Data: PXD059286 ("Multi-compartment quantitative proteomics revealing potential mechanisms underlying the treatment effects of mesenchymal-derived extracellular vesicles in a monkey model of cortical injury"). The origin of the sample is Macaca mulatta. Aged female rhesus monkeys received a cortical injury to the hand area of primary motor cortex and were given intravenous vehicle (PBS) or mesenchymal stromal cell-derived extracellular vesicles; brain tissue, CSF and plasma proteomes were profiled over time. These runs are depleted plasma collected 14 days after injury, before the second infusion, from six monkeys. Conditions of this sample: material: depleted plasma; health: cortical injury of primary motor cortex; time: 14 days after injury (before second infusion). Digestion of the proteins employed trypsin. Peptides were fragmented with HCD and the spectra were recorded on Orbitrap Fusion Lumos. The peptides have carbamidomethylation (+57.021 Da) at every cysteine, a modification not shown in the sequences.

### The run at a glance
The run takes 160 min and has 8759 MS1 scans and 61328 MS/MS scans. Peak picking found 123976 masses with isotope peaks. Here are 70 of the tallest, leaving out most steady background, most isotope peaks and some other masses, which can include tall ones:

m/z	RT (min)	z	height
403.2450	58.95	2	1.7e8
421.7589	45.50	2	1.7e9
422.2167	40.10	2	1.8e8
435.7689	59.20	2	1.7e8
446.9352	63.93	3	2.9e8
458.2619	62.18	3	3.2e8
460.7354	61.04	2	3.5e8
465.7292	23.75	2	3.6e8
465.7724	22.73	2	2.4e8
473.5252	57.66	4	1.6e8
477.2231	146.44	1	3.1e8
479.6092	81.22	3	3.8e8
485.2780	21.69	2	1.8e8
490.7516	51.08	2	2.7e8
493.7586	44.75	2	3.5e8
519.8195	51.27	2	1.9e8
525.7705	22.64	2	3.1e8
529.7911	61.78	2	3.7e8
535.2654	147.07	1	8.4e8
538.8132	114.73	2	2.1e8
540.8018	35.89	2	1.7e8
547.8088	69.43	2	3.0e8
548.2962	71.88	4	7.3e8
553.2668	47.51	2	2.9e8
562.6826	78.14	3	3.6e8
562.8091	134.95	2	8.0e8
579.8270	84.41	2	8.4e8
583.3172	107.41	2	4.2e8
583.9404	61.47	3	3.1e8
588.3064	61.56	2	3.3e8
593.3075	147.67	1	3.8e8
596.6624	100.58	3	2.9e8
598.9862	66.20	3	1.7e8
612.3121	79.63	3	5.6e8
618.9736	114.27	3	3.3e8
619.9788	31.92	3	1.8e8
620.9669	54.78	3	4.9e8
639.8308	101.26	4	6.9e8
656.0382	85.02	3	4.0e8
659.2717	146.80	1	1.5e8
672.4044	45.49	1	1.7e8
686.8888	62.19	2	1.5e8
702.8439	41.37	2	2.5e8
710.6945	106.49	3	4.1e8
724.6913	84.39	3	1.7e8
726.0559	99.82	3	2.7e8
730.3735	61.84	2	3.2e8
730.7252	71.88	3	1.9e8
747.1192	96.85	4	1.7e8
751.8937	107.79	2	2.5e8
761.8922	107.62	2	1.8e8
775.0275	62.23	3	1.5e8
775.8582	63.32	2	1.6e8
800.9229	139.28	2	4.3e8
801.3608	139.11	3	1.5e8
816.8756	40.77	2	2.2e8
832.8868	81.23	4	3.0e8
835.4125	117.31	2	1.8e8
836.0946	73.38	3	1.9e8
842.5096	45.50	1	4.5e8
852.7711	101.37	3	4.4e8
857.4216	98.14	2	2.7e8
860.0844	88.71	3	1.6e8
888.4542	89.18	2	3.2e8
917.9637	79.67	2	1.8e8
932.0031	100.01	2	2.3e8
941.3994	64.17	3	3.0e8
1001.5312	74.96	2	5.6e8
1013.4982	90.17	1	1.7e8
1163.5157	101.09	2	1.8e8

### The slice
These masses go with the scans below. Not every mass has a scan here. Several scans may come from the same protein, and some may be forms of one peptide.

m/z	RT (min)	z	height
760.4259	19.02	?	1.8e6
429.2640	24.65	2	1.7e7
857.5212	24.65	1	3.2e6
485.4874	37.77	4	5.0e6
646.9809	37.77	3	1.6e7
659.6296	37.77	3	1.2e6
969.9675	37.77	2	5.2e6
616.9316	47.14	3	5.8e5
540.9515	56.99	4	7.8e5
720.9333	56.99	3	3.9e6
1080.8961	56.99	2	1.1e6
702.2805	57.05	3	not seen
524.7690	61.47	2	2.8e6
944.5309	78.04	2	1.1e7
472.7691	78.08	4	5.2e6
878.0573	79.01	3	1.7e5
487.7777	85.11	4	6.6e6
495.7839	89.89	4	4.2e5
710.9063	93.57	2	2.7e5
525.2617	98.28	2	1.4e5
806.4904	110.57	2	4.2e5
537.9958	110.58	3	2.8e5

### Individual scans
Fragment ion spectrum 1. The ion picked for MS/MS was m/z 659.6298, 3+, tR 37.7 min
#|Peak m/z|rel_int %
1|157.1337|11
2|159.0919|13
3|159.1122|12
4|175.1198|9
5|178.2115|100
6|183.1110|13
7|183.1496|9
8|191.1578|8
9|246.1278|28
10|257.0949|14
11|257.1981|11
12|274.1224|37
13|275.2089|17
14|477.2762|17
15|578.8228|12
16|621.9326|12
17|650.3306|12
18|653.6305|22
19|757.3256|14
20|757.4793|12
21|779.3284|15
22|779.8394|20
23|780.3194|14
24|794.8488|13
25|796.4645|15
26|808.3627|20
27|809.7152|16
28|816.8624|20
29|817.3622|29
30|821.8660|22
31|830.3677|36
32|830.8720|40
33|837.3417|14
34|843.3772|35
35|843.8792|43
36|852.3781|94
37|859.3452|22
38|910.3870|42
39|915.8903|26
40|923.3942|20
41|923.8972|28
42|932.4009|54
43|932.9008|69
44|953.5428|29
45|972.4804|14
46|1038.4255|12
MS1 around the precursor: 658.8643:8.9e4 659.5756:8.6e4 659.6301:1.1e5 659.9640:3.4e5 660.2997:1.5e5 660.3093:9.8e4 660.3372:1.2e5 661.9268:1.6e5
Best candidate: LCAGYSENTFTEYKKK + a calcium ion in place of two protons (+37.947 Da) (site open) (prob. 40%)
Peaks accounted for:
a2: 246.1278
y2-H2O: 257.1981
b2: 274.1224
y2: 275.2089
y15^3: 621.9326
prec-H2O^3: 653.6305
y12-NH3^2: 779.8394
y6: 796.4645
y13^2: 816.8624
y13^2 13C: 817.3622
y14-H2O^2: 843.3772
y14-NH3^2: 843.8792
y14^2: 852.3781
b15^2: 915.8903
y15-H2O^2: 923.3942
y15-H2O^2 13C: 923.8972
y15^2: 932.4009
y15^2 13C: 932.9008

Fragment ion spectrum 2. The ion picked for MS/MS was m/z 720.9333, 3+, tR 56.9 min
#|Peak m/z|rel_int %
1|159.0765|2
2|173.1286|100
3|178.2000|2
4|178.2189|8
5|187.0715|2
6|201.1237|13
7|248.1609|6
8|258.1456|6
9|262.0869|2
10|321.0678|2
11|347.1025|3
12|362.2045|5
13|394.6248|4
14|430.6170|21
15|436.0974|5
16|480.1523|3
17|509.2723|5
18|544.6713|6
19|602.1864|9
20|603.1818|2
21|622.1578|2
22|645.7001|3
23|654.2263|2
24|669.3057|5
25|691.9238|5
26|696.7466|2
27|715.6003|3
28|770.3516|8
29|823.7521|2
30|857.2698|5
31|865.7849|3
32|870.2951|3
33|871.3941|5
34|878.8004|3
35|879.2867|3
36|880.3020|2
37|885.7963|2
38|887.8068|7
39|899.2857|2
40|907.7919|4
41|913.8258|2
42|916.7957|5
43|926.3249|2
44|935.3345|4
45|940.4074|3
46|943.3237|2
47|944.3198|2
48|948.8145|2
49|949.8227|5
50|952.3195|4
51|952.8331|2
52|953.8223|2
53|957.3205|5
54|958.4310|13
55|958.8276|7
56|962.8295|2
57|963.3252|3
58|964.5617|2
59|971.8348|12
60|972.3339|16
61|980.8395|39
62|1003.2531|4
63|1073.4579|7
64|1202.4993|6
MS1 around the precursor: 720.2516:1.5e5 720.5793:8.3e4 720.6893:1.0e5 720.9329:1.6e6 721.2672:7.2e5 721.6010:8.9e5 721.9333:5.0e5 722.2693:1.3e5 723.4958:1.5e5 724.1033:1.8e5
Best candidate: SLGECCDVEDSTTCFNTK plus a calcium ion in place of two protons (+37.947 Da), site not determined (prob. 90%)
Peaks accounted for:
internal GE-CO: 159.0765
a2: 173.1286
internal GE: 187.0715
b2: 201.1237
y2: 248.1609
b3: 258.1456
internal TC: 262.0869
internal CC: 321.0678
internal GEC: 347.1025
y3: 362.2045
y4: 509.2723
y16^3: 654.2263
y5: 669.3057
y17^3: 691.9238
y6: 770.3516
y7: 871.3941
y14-H2O^2: 878.8004
y14-NH3^2: 879.2867
y14^2: 887.8068
y15-H2O^2: 943.3237
y15^2: 952.3195
y8: 958.4310
y16-H2O^2: 971.8348
y16-NH3^2: 972.3339
y16^2: 980.8395
y9: 1073.4579
y10: 1202.4993

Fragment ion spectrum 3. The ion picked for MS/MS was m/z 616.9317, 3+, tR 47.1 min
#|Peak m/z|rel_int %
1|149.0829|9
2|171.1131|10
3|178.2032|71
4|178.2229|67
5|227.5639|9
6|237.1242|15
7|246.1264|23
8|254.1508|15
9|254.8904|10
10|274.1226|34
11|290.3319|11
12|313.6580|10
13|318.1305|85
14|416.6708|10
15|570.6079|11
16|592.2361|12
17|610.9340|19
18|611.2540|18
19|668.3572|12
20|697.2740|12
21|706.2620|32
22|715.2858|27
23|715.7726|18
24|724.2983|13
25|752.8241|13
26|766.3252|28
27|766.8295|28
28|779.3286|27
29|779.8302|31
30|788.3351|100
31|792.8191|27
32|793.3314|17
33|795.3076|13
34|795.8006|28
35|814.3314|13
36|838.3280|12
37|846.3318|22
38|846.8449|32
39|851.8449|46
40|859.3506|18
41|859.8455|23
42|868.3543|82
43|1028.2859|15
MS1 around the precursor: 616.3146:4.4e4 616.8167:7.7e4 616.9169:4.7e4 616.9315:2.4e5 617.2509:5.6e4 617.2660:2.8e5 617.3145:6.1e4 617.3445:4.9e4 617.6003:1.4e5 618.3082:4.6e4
Best candidate: LCAGYSENTFTEYKK, carrying a calcium ion in place of two protons (+37.947 Da) at an undetermined site (prob. 40%)
Peaks accounted for:
a2: 246.1264
b2: 274.1226
prec-H2O^3: 610.9340
prec-NH3^3: 611.2540
y5: 668.3572
y11^2: 724.2983
y12^2: 752.8241
y13-H2O^2: 779.3286
y13-NH3^2: 779.8302
y13^2: 788.3351
b14^2: 851.8449
y14-H2O^2: 859.3506
y14-NH3^2: 859.8455
y14^2: 868.3543

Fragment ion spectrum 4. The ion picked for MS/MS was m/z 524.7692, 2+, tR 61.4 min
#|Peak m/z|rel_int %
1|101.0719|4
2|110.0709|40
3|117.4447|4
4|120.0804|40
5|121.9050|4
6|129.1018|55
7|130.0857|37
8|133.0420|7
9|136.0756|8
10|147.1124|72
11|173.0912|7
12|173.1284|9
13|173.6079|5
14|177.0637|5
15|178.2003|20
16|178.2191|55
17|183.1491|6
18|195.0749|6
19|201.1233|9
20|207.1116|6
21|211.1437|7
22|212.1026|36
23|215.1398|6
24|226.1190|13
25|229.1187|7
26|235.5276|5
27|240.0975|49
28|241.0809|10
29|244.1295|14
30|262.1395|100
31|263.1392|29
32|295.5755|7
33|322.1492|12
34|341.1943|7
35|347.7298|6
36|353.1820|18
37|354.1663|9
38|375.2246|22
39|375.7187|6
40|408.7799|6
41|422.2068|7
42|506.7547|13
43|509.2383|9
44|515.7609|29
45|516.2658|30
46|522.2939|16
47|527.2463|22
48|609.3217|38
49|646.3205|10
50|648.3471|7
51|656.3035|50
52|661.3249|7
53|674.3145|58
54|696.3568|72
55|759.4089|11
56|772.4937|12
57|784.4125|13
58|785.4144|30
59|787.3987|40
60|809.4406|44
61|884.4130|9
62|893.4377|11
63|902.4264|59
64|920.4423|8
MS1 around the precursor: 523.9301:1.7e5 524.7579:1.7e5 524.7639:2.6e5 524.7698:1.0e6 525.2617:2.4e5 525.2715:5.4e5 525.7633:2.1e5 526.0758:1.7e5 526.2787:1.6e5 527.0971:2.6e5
Best candidate: QE[Dehydrated]LSSFIDK (prob. 90%)
Peaks accounted for:
a1: 101.0719
F immonium: 120.0804
y1-H2O: 129.1018
y1-NH3: 130.0857
y1: 147.1124
internal LS-CO: 173.1284
internal LS: 201.1233
a2: 212.1026
internal ID: 229.1187
b2: 240.0975
y2-H2O: 244.1295
y2: 262.1395
b3: 353.1820
y3: 375.2246
b4-H2O: 422.2068
b5-H2O: 509.2383
prec-H2O^2: 515.7609
prec-H2O^2 13C: 516.2658
y4: 522.2939
b5: 527.2463
y5: 609.3217
a6: 646.3205
b6-H2O: 656.3035
b6: 674.3145
y6: 696.3568
a7: 759.4089
b7: 787.3987
y7: 809.4406
b8-H2O: 884.4130
b8: 902.4264

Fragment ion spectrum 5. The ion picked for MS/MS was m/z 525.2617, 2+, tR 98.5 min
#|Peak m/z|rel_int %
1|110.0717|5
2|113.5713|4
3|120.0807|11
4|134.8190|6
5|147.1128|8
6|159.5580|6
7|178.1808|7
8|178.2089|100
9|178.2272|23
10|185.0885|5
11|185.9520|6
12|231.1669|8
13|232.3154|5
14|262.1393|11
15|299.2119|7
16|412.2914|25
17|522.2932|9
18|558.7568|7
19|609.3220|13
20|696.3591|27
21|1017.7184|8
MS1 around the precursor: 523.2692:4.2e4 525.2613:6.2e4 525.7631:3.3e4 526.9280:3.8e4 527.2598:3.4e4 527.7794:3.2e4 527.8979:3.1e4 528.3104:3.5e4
Relative to scan 4, this peptide measures about 0.99 Da heavier. The peaks in common include that scan's y1, y2, y4, y5 and y6.
Best candidate: [Gln->pyro-Glu]-QELSSFIDK (prob. 99%)
Peaks accounted for:
F immonium: 120.0807
y1: 147.1128
y2: 262.1393
y4: 522.2932
y5: 609.3220
y6: 696.3591

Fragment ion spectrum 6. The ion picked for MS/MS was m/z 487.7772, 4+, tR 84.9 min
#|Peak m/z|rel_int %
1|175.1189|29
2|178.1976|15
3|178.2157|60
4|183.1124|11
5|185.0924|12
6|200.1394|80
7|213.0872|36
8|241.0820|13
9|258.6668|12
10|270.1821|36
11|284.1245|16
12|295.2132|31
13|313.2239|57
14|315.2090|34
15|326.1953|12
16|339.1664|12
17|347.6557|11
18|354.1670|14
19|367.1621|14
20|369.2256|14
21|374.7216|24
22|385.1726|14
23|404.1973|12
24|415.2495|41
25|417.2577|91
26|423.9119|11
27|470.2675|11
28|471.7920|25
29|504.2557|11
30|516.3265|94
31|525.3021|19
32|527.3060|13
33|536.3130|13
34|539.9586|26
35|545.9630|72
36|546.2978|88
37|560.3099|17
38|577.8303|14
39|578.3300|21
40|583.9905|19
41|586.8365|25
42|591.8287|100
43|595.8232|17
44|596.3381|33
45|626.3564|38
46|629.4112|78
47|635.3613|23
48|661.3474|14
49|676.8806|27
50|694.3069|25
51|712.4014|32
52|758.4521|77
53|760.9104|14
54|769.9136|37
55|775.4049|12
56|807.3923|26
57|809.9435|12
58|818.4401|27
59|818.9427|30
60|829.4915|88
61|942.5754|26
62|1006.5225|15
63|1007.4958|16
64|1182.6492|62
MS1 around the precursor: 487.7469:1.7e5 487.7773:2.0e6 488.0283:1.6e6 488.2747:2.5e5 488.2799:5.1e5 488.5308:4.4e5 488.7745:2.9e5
Best candidate: AKLPDATPT[Dehydrated]ELAELVNKR (prob. 50%) / AKLPDAT[Dehydrated]PTELAELVNKR (prob. 25%) / AKLPDATPTE[Dehydrated]LAELVNKR (prob. 15%)
Positional isomers that this scan does not fully resolve.
Peaks accounted for (best match):
y1: 175.1189
b2-NH3: 183.1124
internal PD-CO: 185.0924
b2: 200.1394
internal PD: 213.0872
y4^2: 258.6668
internal PDA: 284.1245
b3-H2O: 295.2132
b3: 313.2239
y5^2: 315.2090
internal PDAT: 385.1726
y7^2: 415.2495
y3: 417.2577
y8^2: 471.7920
y4: 516.3265
b5: 525.3021
y9-H2O^2: 527.3060
y9^2: 536.3130
y15^3: 545.9630
y15^3 13C: 546.2978
b11^2: 560.3099
y10^2: 577.8303
b6-H2O: 578.3300
b12^2: 595.8232
b6: 596.3381
y11^2: 626.3564
y5: 629.4112
y12^2: 676.8806
y13^2: 712.4014
y6: 758.4521
y14-H2O^2: 760.9104
y14^2: 769.9136
y15^2: 818.4401
y15^2 13C: 818.9427
y7: 829.4915
y8: 942.5754
b10: 1006.5225

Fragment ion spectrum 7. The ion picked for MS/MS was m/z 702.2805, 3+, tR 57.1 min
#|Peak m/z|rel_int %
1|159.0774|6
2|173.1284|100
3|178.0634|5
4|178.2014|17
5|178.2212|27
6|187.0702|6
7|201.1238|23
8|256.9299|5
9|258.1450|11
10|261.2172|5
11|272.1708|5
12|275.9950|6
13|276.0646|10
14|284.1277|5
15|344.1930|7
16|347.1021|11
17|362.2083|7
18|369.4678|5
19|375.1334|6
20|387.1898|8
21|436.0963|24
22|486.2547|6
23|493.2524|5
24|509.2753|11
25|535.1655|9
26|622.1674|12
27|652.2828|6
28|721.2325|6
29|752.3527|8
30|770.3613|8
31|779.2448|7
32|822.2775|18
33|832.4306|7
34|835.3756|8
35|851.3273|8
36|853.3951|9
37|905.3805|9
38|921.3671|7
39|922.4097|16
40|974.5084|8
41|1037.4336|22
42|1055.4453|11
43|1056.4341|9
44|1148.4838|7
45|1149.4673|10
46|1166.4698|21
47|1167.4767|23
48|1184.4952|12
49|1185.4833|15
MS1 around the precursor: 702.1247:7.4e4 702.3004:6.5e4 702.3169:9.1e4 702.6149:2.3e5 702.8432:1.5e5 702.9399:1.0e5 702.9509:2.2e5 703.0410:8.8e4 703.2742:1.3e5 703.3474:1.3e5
Best candidate: SLGECCDVEDST[Dehydrated]TCFNTK (prob. 50%) / SLGECCDVEDSTT[Dehydrated]CFNTK (prob. 30%)
Positional isomers that this scan does not fully resolve.
Peaks accounted for (best match):
a2: 173.1284
b2: 201.1238
b3: 258.1450
internal CD: 276.0646
y3-H2O: 344.1930
internal GEC: 347.1021
y3: 362.2083
internal CDV: 375.1334
b4: 387.1898
internal CCD: 436.0963
y4: 509.2753
internal CCDV: 535.1655
y5-NH3: 652.2828
y6-H2O: 752.3527
y6: 770.3613
b7: 822.2775
y7-H2O: 835.3756
y14-NH3^2: 851.3273
y7: 853.3951
b8: 921.3671
y8-H2O: 922.4097
y9-H2O: 1037.4336
y9: 1055.4453
y10-H2O: 1166.4698
y10-NH3: 1167.4767
y10: 1184.4952

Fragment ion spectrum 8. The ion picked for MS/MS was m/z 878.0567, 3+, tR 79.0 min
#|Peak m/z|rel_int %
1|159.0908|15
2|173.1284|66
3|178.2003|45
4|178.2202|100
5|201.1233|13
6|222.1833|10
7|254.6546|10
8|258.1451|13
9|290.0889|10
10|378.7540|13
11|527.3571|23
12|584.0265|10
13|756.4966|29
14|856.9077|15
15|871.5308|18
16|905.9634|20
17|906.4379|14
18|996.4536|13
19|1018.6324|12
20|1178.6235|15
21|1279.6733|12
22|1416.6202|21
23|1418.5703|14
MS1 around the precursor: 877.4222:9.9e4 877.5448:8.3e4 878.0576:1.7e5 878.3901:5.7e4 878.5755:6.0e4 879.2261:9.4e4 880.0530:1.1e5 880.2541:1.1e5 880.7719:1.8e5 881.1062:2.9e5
Best candidate: SLGECCDVEDSTTCFN[Deamidated]TKGPLLK (prob. 90%)
Peaks accounted for:
a2: 173.1284
b2: 201.1233
b3: 258.1451
y7^2: 378.7540
y5: 527.3571
y7: 756.4966
y8: 871.5308
y10: 1178.6235
y11: 1279.6733

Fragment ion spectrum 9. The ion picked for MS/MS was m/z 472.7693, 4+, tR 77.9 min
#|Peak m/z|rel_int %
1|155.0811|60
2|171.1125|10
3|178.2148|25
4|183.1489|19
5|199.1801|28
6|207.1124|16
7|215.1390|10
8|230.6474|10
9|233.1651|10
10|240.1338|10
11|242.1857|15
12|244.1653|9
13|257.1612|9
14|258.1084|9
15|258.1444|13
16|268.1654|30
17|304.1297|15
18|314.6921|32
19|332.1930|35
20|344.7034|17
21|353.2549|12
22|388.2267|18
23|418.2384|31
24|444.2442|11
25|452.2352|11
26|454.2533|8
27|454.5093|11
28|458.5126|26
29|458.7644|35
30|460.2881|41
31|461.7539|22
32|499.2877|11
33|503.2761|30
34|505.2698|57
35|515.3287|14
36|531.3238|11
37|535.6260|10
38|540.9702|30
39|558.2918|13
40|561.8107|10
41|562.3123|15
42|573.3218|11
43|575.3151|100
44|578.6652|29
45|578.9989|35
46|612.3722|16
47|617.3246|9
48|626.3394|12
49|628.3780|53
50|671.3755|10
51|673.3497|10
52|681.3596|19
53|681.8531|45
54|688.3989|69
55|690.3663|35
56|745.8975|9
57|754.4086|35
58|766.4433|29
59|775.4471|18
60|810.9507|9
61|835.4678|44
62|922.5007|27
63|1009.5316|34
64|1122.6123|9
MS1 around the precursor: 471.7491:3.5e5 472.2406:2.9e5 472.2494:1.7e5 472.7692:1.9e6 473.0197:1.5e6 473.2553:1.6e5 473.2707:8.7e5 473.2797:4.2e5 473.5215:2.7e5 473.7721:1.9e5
Best candidate: GPLLKQELSSFIDKGQK (prob. 99%)
Peaks accounted for:
b2: 155.0811
y4^2: 230.6474
internal LK: 242.1857
y2-H2O: 257.1612
internal QE: 258.1084
y2-NH3: 258.1444
b3: 268.1654
y3: 332.1930
y6^2: 344.7034
y7^2: 418.2384
y16^4: 458.5126
y16^4 13C: 458.7644
y4: 460.2881
y8^2: 461.7539
internal LKQE: 499.2877
y13^3: 503.2761
y9^2: 505.2698
y14^3: 540.9702
y5-NH3: 558.2918
y10^2: 561.8107
y5: 575.3151
y15^3: 578.6652
y15^3 13C: 578.9989
y11-H2O^2: 617.3246
y11^2: 626.3394
y6-NH3: 671.3755
y12-H2O^2: 681.3596
y12-NH3^2: 681.8531
y6: 688.3989
y12^2: 690.3663
y13-NH3^2: 745.8975
y13^2: 754.4086
b7: 766.4433
y14^2: 810.9507
y7: 835.4678
y8: 922.5007
y9: 1009.5316
y10: 1122.6123

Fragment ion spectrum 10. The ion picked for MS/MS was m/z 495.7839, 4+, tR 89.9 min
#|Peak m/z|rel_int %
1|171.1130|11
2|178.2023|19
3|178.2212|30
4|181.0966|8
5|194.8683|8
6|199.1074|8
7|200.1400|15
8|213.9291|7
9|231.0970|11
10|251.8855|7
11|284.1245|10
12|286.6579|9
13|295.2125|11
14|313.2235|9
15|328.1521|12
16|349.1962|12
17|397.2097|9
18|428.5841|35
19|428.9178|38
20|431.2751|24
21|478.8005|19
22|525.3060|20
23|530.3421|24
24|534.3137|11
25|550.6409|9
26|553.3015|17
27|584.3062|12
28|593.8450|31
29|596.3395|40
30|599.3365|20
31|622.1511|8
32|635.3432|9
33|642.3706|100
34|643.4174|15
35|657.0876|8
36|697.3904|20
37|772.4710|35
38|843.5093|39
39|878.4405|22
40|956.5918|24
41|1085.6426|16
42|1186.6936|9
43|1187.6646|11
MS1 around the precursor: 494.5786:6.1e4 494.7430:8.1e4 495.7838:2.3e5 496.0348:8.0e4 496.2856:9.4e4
Best candidate: AKLPDATPTELAELVNK[Methyl]R (prob. 65%) / AKLPDATPTELAELVNKR[Methyl] (prob. 25%)
Positional isomers that this scan does not fully resolve.
Peaks accounted for (best match):
internal TP-CO: 171.1130
internal TP-H2O: 181.0966
internal TP: 199.1074
b2: 200.1400
internal TE: 231.0970
internal PDA: 284.1245
b3-H2O: 295.2125
b3: 313.2235
internal PTE: 328.1521
b7^2: 349.1962
internal LPDA: 397.2097
y11^3: 428.5841
y11^3 13C: 428.9178
y3: 431.2751
y8^2: 478.8005
b5: 525.3060
y4: 530.3421
y9-H2O^2: 534.3137
y10^2: 593.8450
b6: 596.3395
y11^2: 642.3706
b7: 697.3904
y6: 772.4710
y7: 843.5093
y8: 956.5918
y9: 1085.6426
y10: 1186.6936

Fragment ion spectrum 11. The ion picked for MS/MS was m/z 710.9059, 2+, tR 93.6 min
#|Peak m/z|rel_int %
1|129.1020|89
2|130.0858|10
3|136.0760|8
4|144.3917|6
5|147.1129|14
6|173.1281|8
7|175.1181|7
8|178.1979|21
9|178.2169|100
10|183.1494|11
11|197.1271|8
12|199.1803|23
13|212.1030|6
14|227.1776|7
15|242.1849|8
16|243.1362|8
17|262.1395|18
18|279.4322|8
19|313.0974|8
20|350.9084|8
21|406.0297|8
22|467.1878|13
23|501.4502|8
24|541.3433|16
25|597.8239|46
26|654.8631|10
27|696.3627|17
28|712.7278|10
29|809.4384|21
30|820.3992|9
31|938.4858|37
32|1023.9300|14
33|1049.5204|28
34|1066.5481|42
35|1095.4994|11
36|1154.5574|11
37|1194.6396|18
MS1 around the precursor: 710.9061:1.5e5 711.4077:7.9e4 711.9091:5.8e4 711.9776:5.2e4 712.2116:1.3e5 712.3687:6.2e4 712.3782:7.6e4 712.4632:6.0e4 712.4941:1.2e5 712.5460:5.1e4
Relative to scan 5, this peptide measures about 371.29 Da heavier. The peaks in common include that scan's y1, y2 and y6.
Best candidate: LLKQELSSFIDK (prob. 99%)
Peaks accounted for:
y1-H2O: 129.1020
y1-NH3: 130.0858
y1: 147.1129
a2: 199.1803
b2: 227.1776
internal LK: 242.1849
internal EL: 243.1362
y2: 262.1395
y10^2: 597.8239
y6: 696.3627
y7: 809.4384
y8: 938.4858
y9-NH3: 1049.5204
y9: 1066.5481
y10: 1194.6396

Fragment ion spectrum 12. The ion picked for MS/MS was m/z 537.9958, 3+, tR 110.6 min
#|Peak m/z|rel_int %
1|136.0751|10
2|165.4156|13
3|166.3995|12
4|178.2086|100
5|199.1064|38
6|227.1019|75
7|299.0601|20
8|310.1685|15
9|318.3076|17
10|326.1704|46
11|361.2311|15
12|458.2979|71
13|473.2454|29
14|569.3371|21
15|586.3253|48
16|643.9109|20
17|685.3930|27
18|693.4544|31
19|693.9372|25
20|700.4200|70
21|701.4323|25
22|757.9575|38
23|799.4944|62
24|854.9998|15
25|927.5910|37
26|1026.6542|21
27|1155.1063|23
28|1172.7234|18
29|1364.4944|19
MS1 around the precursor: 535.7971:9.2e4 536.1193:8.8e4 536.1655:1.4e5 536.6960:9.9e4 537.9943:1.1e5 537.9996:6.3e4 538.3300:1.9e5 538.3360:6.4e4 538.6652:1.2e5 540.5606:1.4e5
Best candidate: PEVFLVKVLEPTLK (prob. 99%)
Peaks accounted for:
a2: 199.1064
b2: 227.1019
b3: 326.1704
y4: 458.2979
b4: 473.2454
y5-H2O: 569.3371
b5: 586.3253
y11^2: 643.9109
b6: 685.3930
y12^2: 693.4544
y6: 700.4200
y13^2: 757.9575
y7: 799.4944
y8: 927.5910
y9: 1026.6542

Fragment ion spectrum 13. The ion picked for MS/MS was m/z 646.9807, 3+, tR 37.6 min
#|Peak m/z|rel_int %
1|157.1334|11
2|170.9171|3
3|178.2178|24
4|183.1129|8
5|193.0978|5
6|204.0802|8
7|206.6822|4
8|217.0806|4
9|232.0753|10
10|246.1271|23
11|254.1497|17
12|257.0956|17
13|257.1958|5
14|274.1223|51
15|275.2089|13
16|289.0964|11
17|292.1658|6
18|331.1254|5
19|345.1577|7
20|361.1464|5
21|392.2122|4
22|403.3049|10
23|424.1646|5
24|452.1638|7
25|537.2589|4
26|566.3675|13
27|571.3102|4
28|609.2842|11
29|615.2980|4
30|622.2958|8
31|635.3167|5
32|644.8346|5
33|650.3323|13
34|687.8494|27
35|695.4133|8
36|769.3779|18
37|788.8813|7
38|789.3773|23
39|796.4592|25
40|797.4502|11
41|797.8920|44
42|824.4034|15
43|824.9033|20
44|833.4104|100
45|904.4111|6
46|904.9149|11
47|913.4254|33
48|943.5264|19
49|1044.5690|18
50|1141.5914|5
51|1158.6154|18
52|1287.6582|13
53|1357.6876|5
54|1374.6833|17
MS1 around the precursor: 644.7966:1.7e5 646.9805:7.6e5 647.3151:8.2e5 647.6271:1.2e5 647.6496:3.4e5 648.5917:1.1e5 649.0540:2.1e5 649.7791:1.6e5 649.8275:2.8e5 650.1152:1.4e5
Best candidate: LCAGYSENTFTEYKKK (prob. 99%)
Peaks accounted for:
internal CA-CO: 204.0802
internal SE: 217.0806
internal CA: 232.0753
a2: 246.1271
y2-H2O: 257.1958
b2: 274.1223
y2: 275.2089
internal CAG: 289.0964
internal YK: 292.1658
internal SEN: 331.1254
b3: 345.1577
y3: 403.3049
internal CAGY: 452.1638
y4: 566.3675
y15^3: 609.2842
y11^2: 687.8494
y5: 695.4133
y12^2: 769.3779
y13-H2O^2: 788.8813
y13-NH3^2: 789.3773
y6: 796.4592
y13^2: 797.8920
y14-H2O^2: 824.4034
y14-NH3^2: 824.9033
y14^2: 833.4104
y15-H2O^2: 904.4111
y15-NH3^2: 904.9149
y15^2: 913.4254
y7: 943.5264
y8: 1044.5690
y9-NH3: 1141.5914
y9: 1158.6154
y10: 1287.6582
y11: 1374.6833

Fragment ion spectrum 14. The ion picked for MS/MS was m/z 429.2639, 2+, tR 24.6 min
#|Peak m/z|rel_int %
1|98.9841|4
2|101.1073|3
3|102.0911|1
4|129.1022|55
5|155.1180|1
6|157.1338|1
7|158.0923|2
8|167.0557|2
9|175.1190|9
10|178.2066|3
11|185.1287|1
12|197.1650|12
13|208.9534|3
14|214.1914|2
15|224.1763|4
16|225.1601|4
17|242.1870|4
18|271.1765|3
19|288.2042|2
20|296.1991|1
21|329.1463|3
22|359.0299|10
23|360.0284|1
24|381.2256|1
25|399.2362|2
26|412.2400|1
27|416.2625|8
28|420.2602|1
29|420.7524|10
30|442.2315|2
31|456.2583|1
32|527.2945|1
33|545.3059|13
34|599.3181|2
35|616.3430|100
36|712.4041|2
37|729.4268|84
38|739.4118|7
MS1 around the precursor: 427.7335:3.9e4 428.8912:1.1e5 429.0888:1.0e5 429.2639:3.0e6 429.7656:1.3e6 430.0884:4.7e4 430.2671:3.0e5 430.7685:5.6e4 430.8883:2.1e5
Best candidate: KLAEQLR (prob. 99%)
Peaks accounted for:
a1: 101.1073
internal LA-CO: 157.1338
y1-NH3: 158.0923
y1: 175.1190
internal LA: 185.1287
a2: 214.1914
b2-H2O: 224.1763
b2-NH3: 225.1601
b2: 242.1870
y2-NH3: 271.1765
y2: 288.2042
b3-NH3: 296.1991
internal AEQ: 329.1463
y3-NH3: 399.2362
y3: 416.2625
prec-H2O^2: 420.2602
prec-NH3^2: 420.7524
internal LAEQ: 442.2315
y4-H2O: 527.2945
y4: 545.3059
y5-NH3: 599.3181
y5: 616.3430
y6-NH3: 712.4041
y6: 729.4268

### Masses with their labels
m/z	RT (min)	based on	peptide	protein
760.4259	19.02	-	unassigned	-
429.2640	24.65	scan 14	KLAEQLR	Vitamin D-binding protein (G7MT44)
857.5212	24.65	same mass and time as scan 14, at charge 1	KLAEQLR	Vitamin D-binding protein (G7MT44)
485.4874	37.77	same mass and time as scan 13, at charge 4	LCAGYSENTFTEYKKK	Vitamin D-binding protein (G7MT44)
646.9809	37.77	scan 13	LCAGYSENTFTEYKKK	Vitamin D-binding protein (G7MT44)
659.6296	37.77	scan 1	LCAGYSENTFTEYKKK with a calcium ion in place of two protons (+37.947 Da) (unlocalised) (only a guess)	Vitamin D-binding protein (G7MT44), if the peptide is right
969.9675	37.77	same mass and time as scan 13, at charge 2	LCAGYSENTFTEYKKK	Vitamin D-binding protein (G7MT44)
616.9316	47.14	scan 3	LCAGYSENTFTEYKK, carrying a calcium ion in place of two protons (+37.947 Da) at an undetermined site (only a guess)	Vitamin D-binding protein (G7MT44), if the peptide is right
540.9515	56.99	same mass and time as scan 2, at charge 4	SLGECCDVEDSTTCFNTK with a calcium ion in place of two protons (+37.947 Da); the site is not settled	Vitamin D-binding protein (G7MT44)
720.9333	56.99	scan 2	SLGECCDVEDSTTCFNTK plus a calcium ion in place of two protons (+37.947 Da), site not determined	Vitamin D-binding protein (G7MT44)
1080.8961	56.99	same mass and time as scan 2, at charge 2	SLGECCDVEDSTTCFNTK with a calcium ion in place of two protons (+37.947 Da); the site is not settled	Vitamin D-binding protein (G7MT44)
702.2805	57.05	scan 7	SLGECCDVEDST[Dehydrated]TCFNTK (only a guess)	Vitamin D-binding protein (G7MT44), if the peptide is right
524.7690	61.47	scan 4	QE[Dehydrated]LSSFIDK	Vitamin D-binding protein (G7MT44)
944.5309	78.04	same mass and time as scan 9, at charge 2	GPLLKQELSSFIDKGQK	Vitamin D-binding protein (G7MT44)
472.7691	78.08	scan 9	GPLLKQELSSFIDKGQK	Vitamin D-binding protein (G7MT44)
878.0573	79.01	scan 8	SLGECCDVEDSTTCFN[Deamidated]TKGPLLK	Vitamin D-binding protein (G7MT44)
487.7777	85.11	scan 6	AKLPDATPT[Dehydrated]ELAELVNKR (site uncertain)	Vitamin D-binding protein (G7MT44)
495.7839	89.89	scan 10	AKLPDATPTELAELVNK[Methyl]R (site uncertain)	Vitamin D-binding protein (G7MT44)
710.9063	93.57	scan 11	LLKQELSSFIDK	Vitamin D-binding protein (G7MT44)
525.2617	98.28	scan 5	[Gln->pyro-Glu]-QELSSFIDK	Vitamin D-binding protein (G7MT44)
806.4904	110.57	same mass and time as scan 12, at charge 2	PEVFLVKVLEPTLK	Vitamin D-binding protein (G7MT44)
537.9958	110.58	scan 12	PEVFLVKVLEPTLK	Vitamin D-binding protein (G7MT44)

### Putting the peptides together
- Scans 2, 4, 5, 6, 8, 9, 10, 11, 12, 13 and 14: 9 peptides of Vitamin D-binding protein (GC, G7MT44). These scans cover residues 373-461 of its 490 residues. Scans 1, 3 and 7 may belong here too.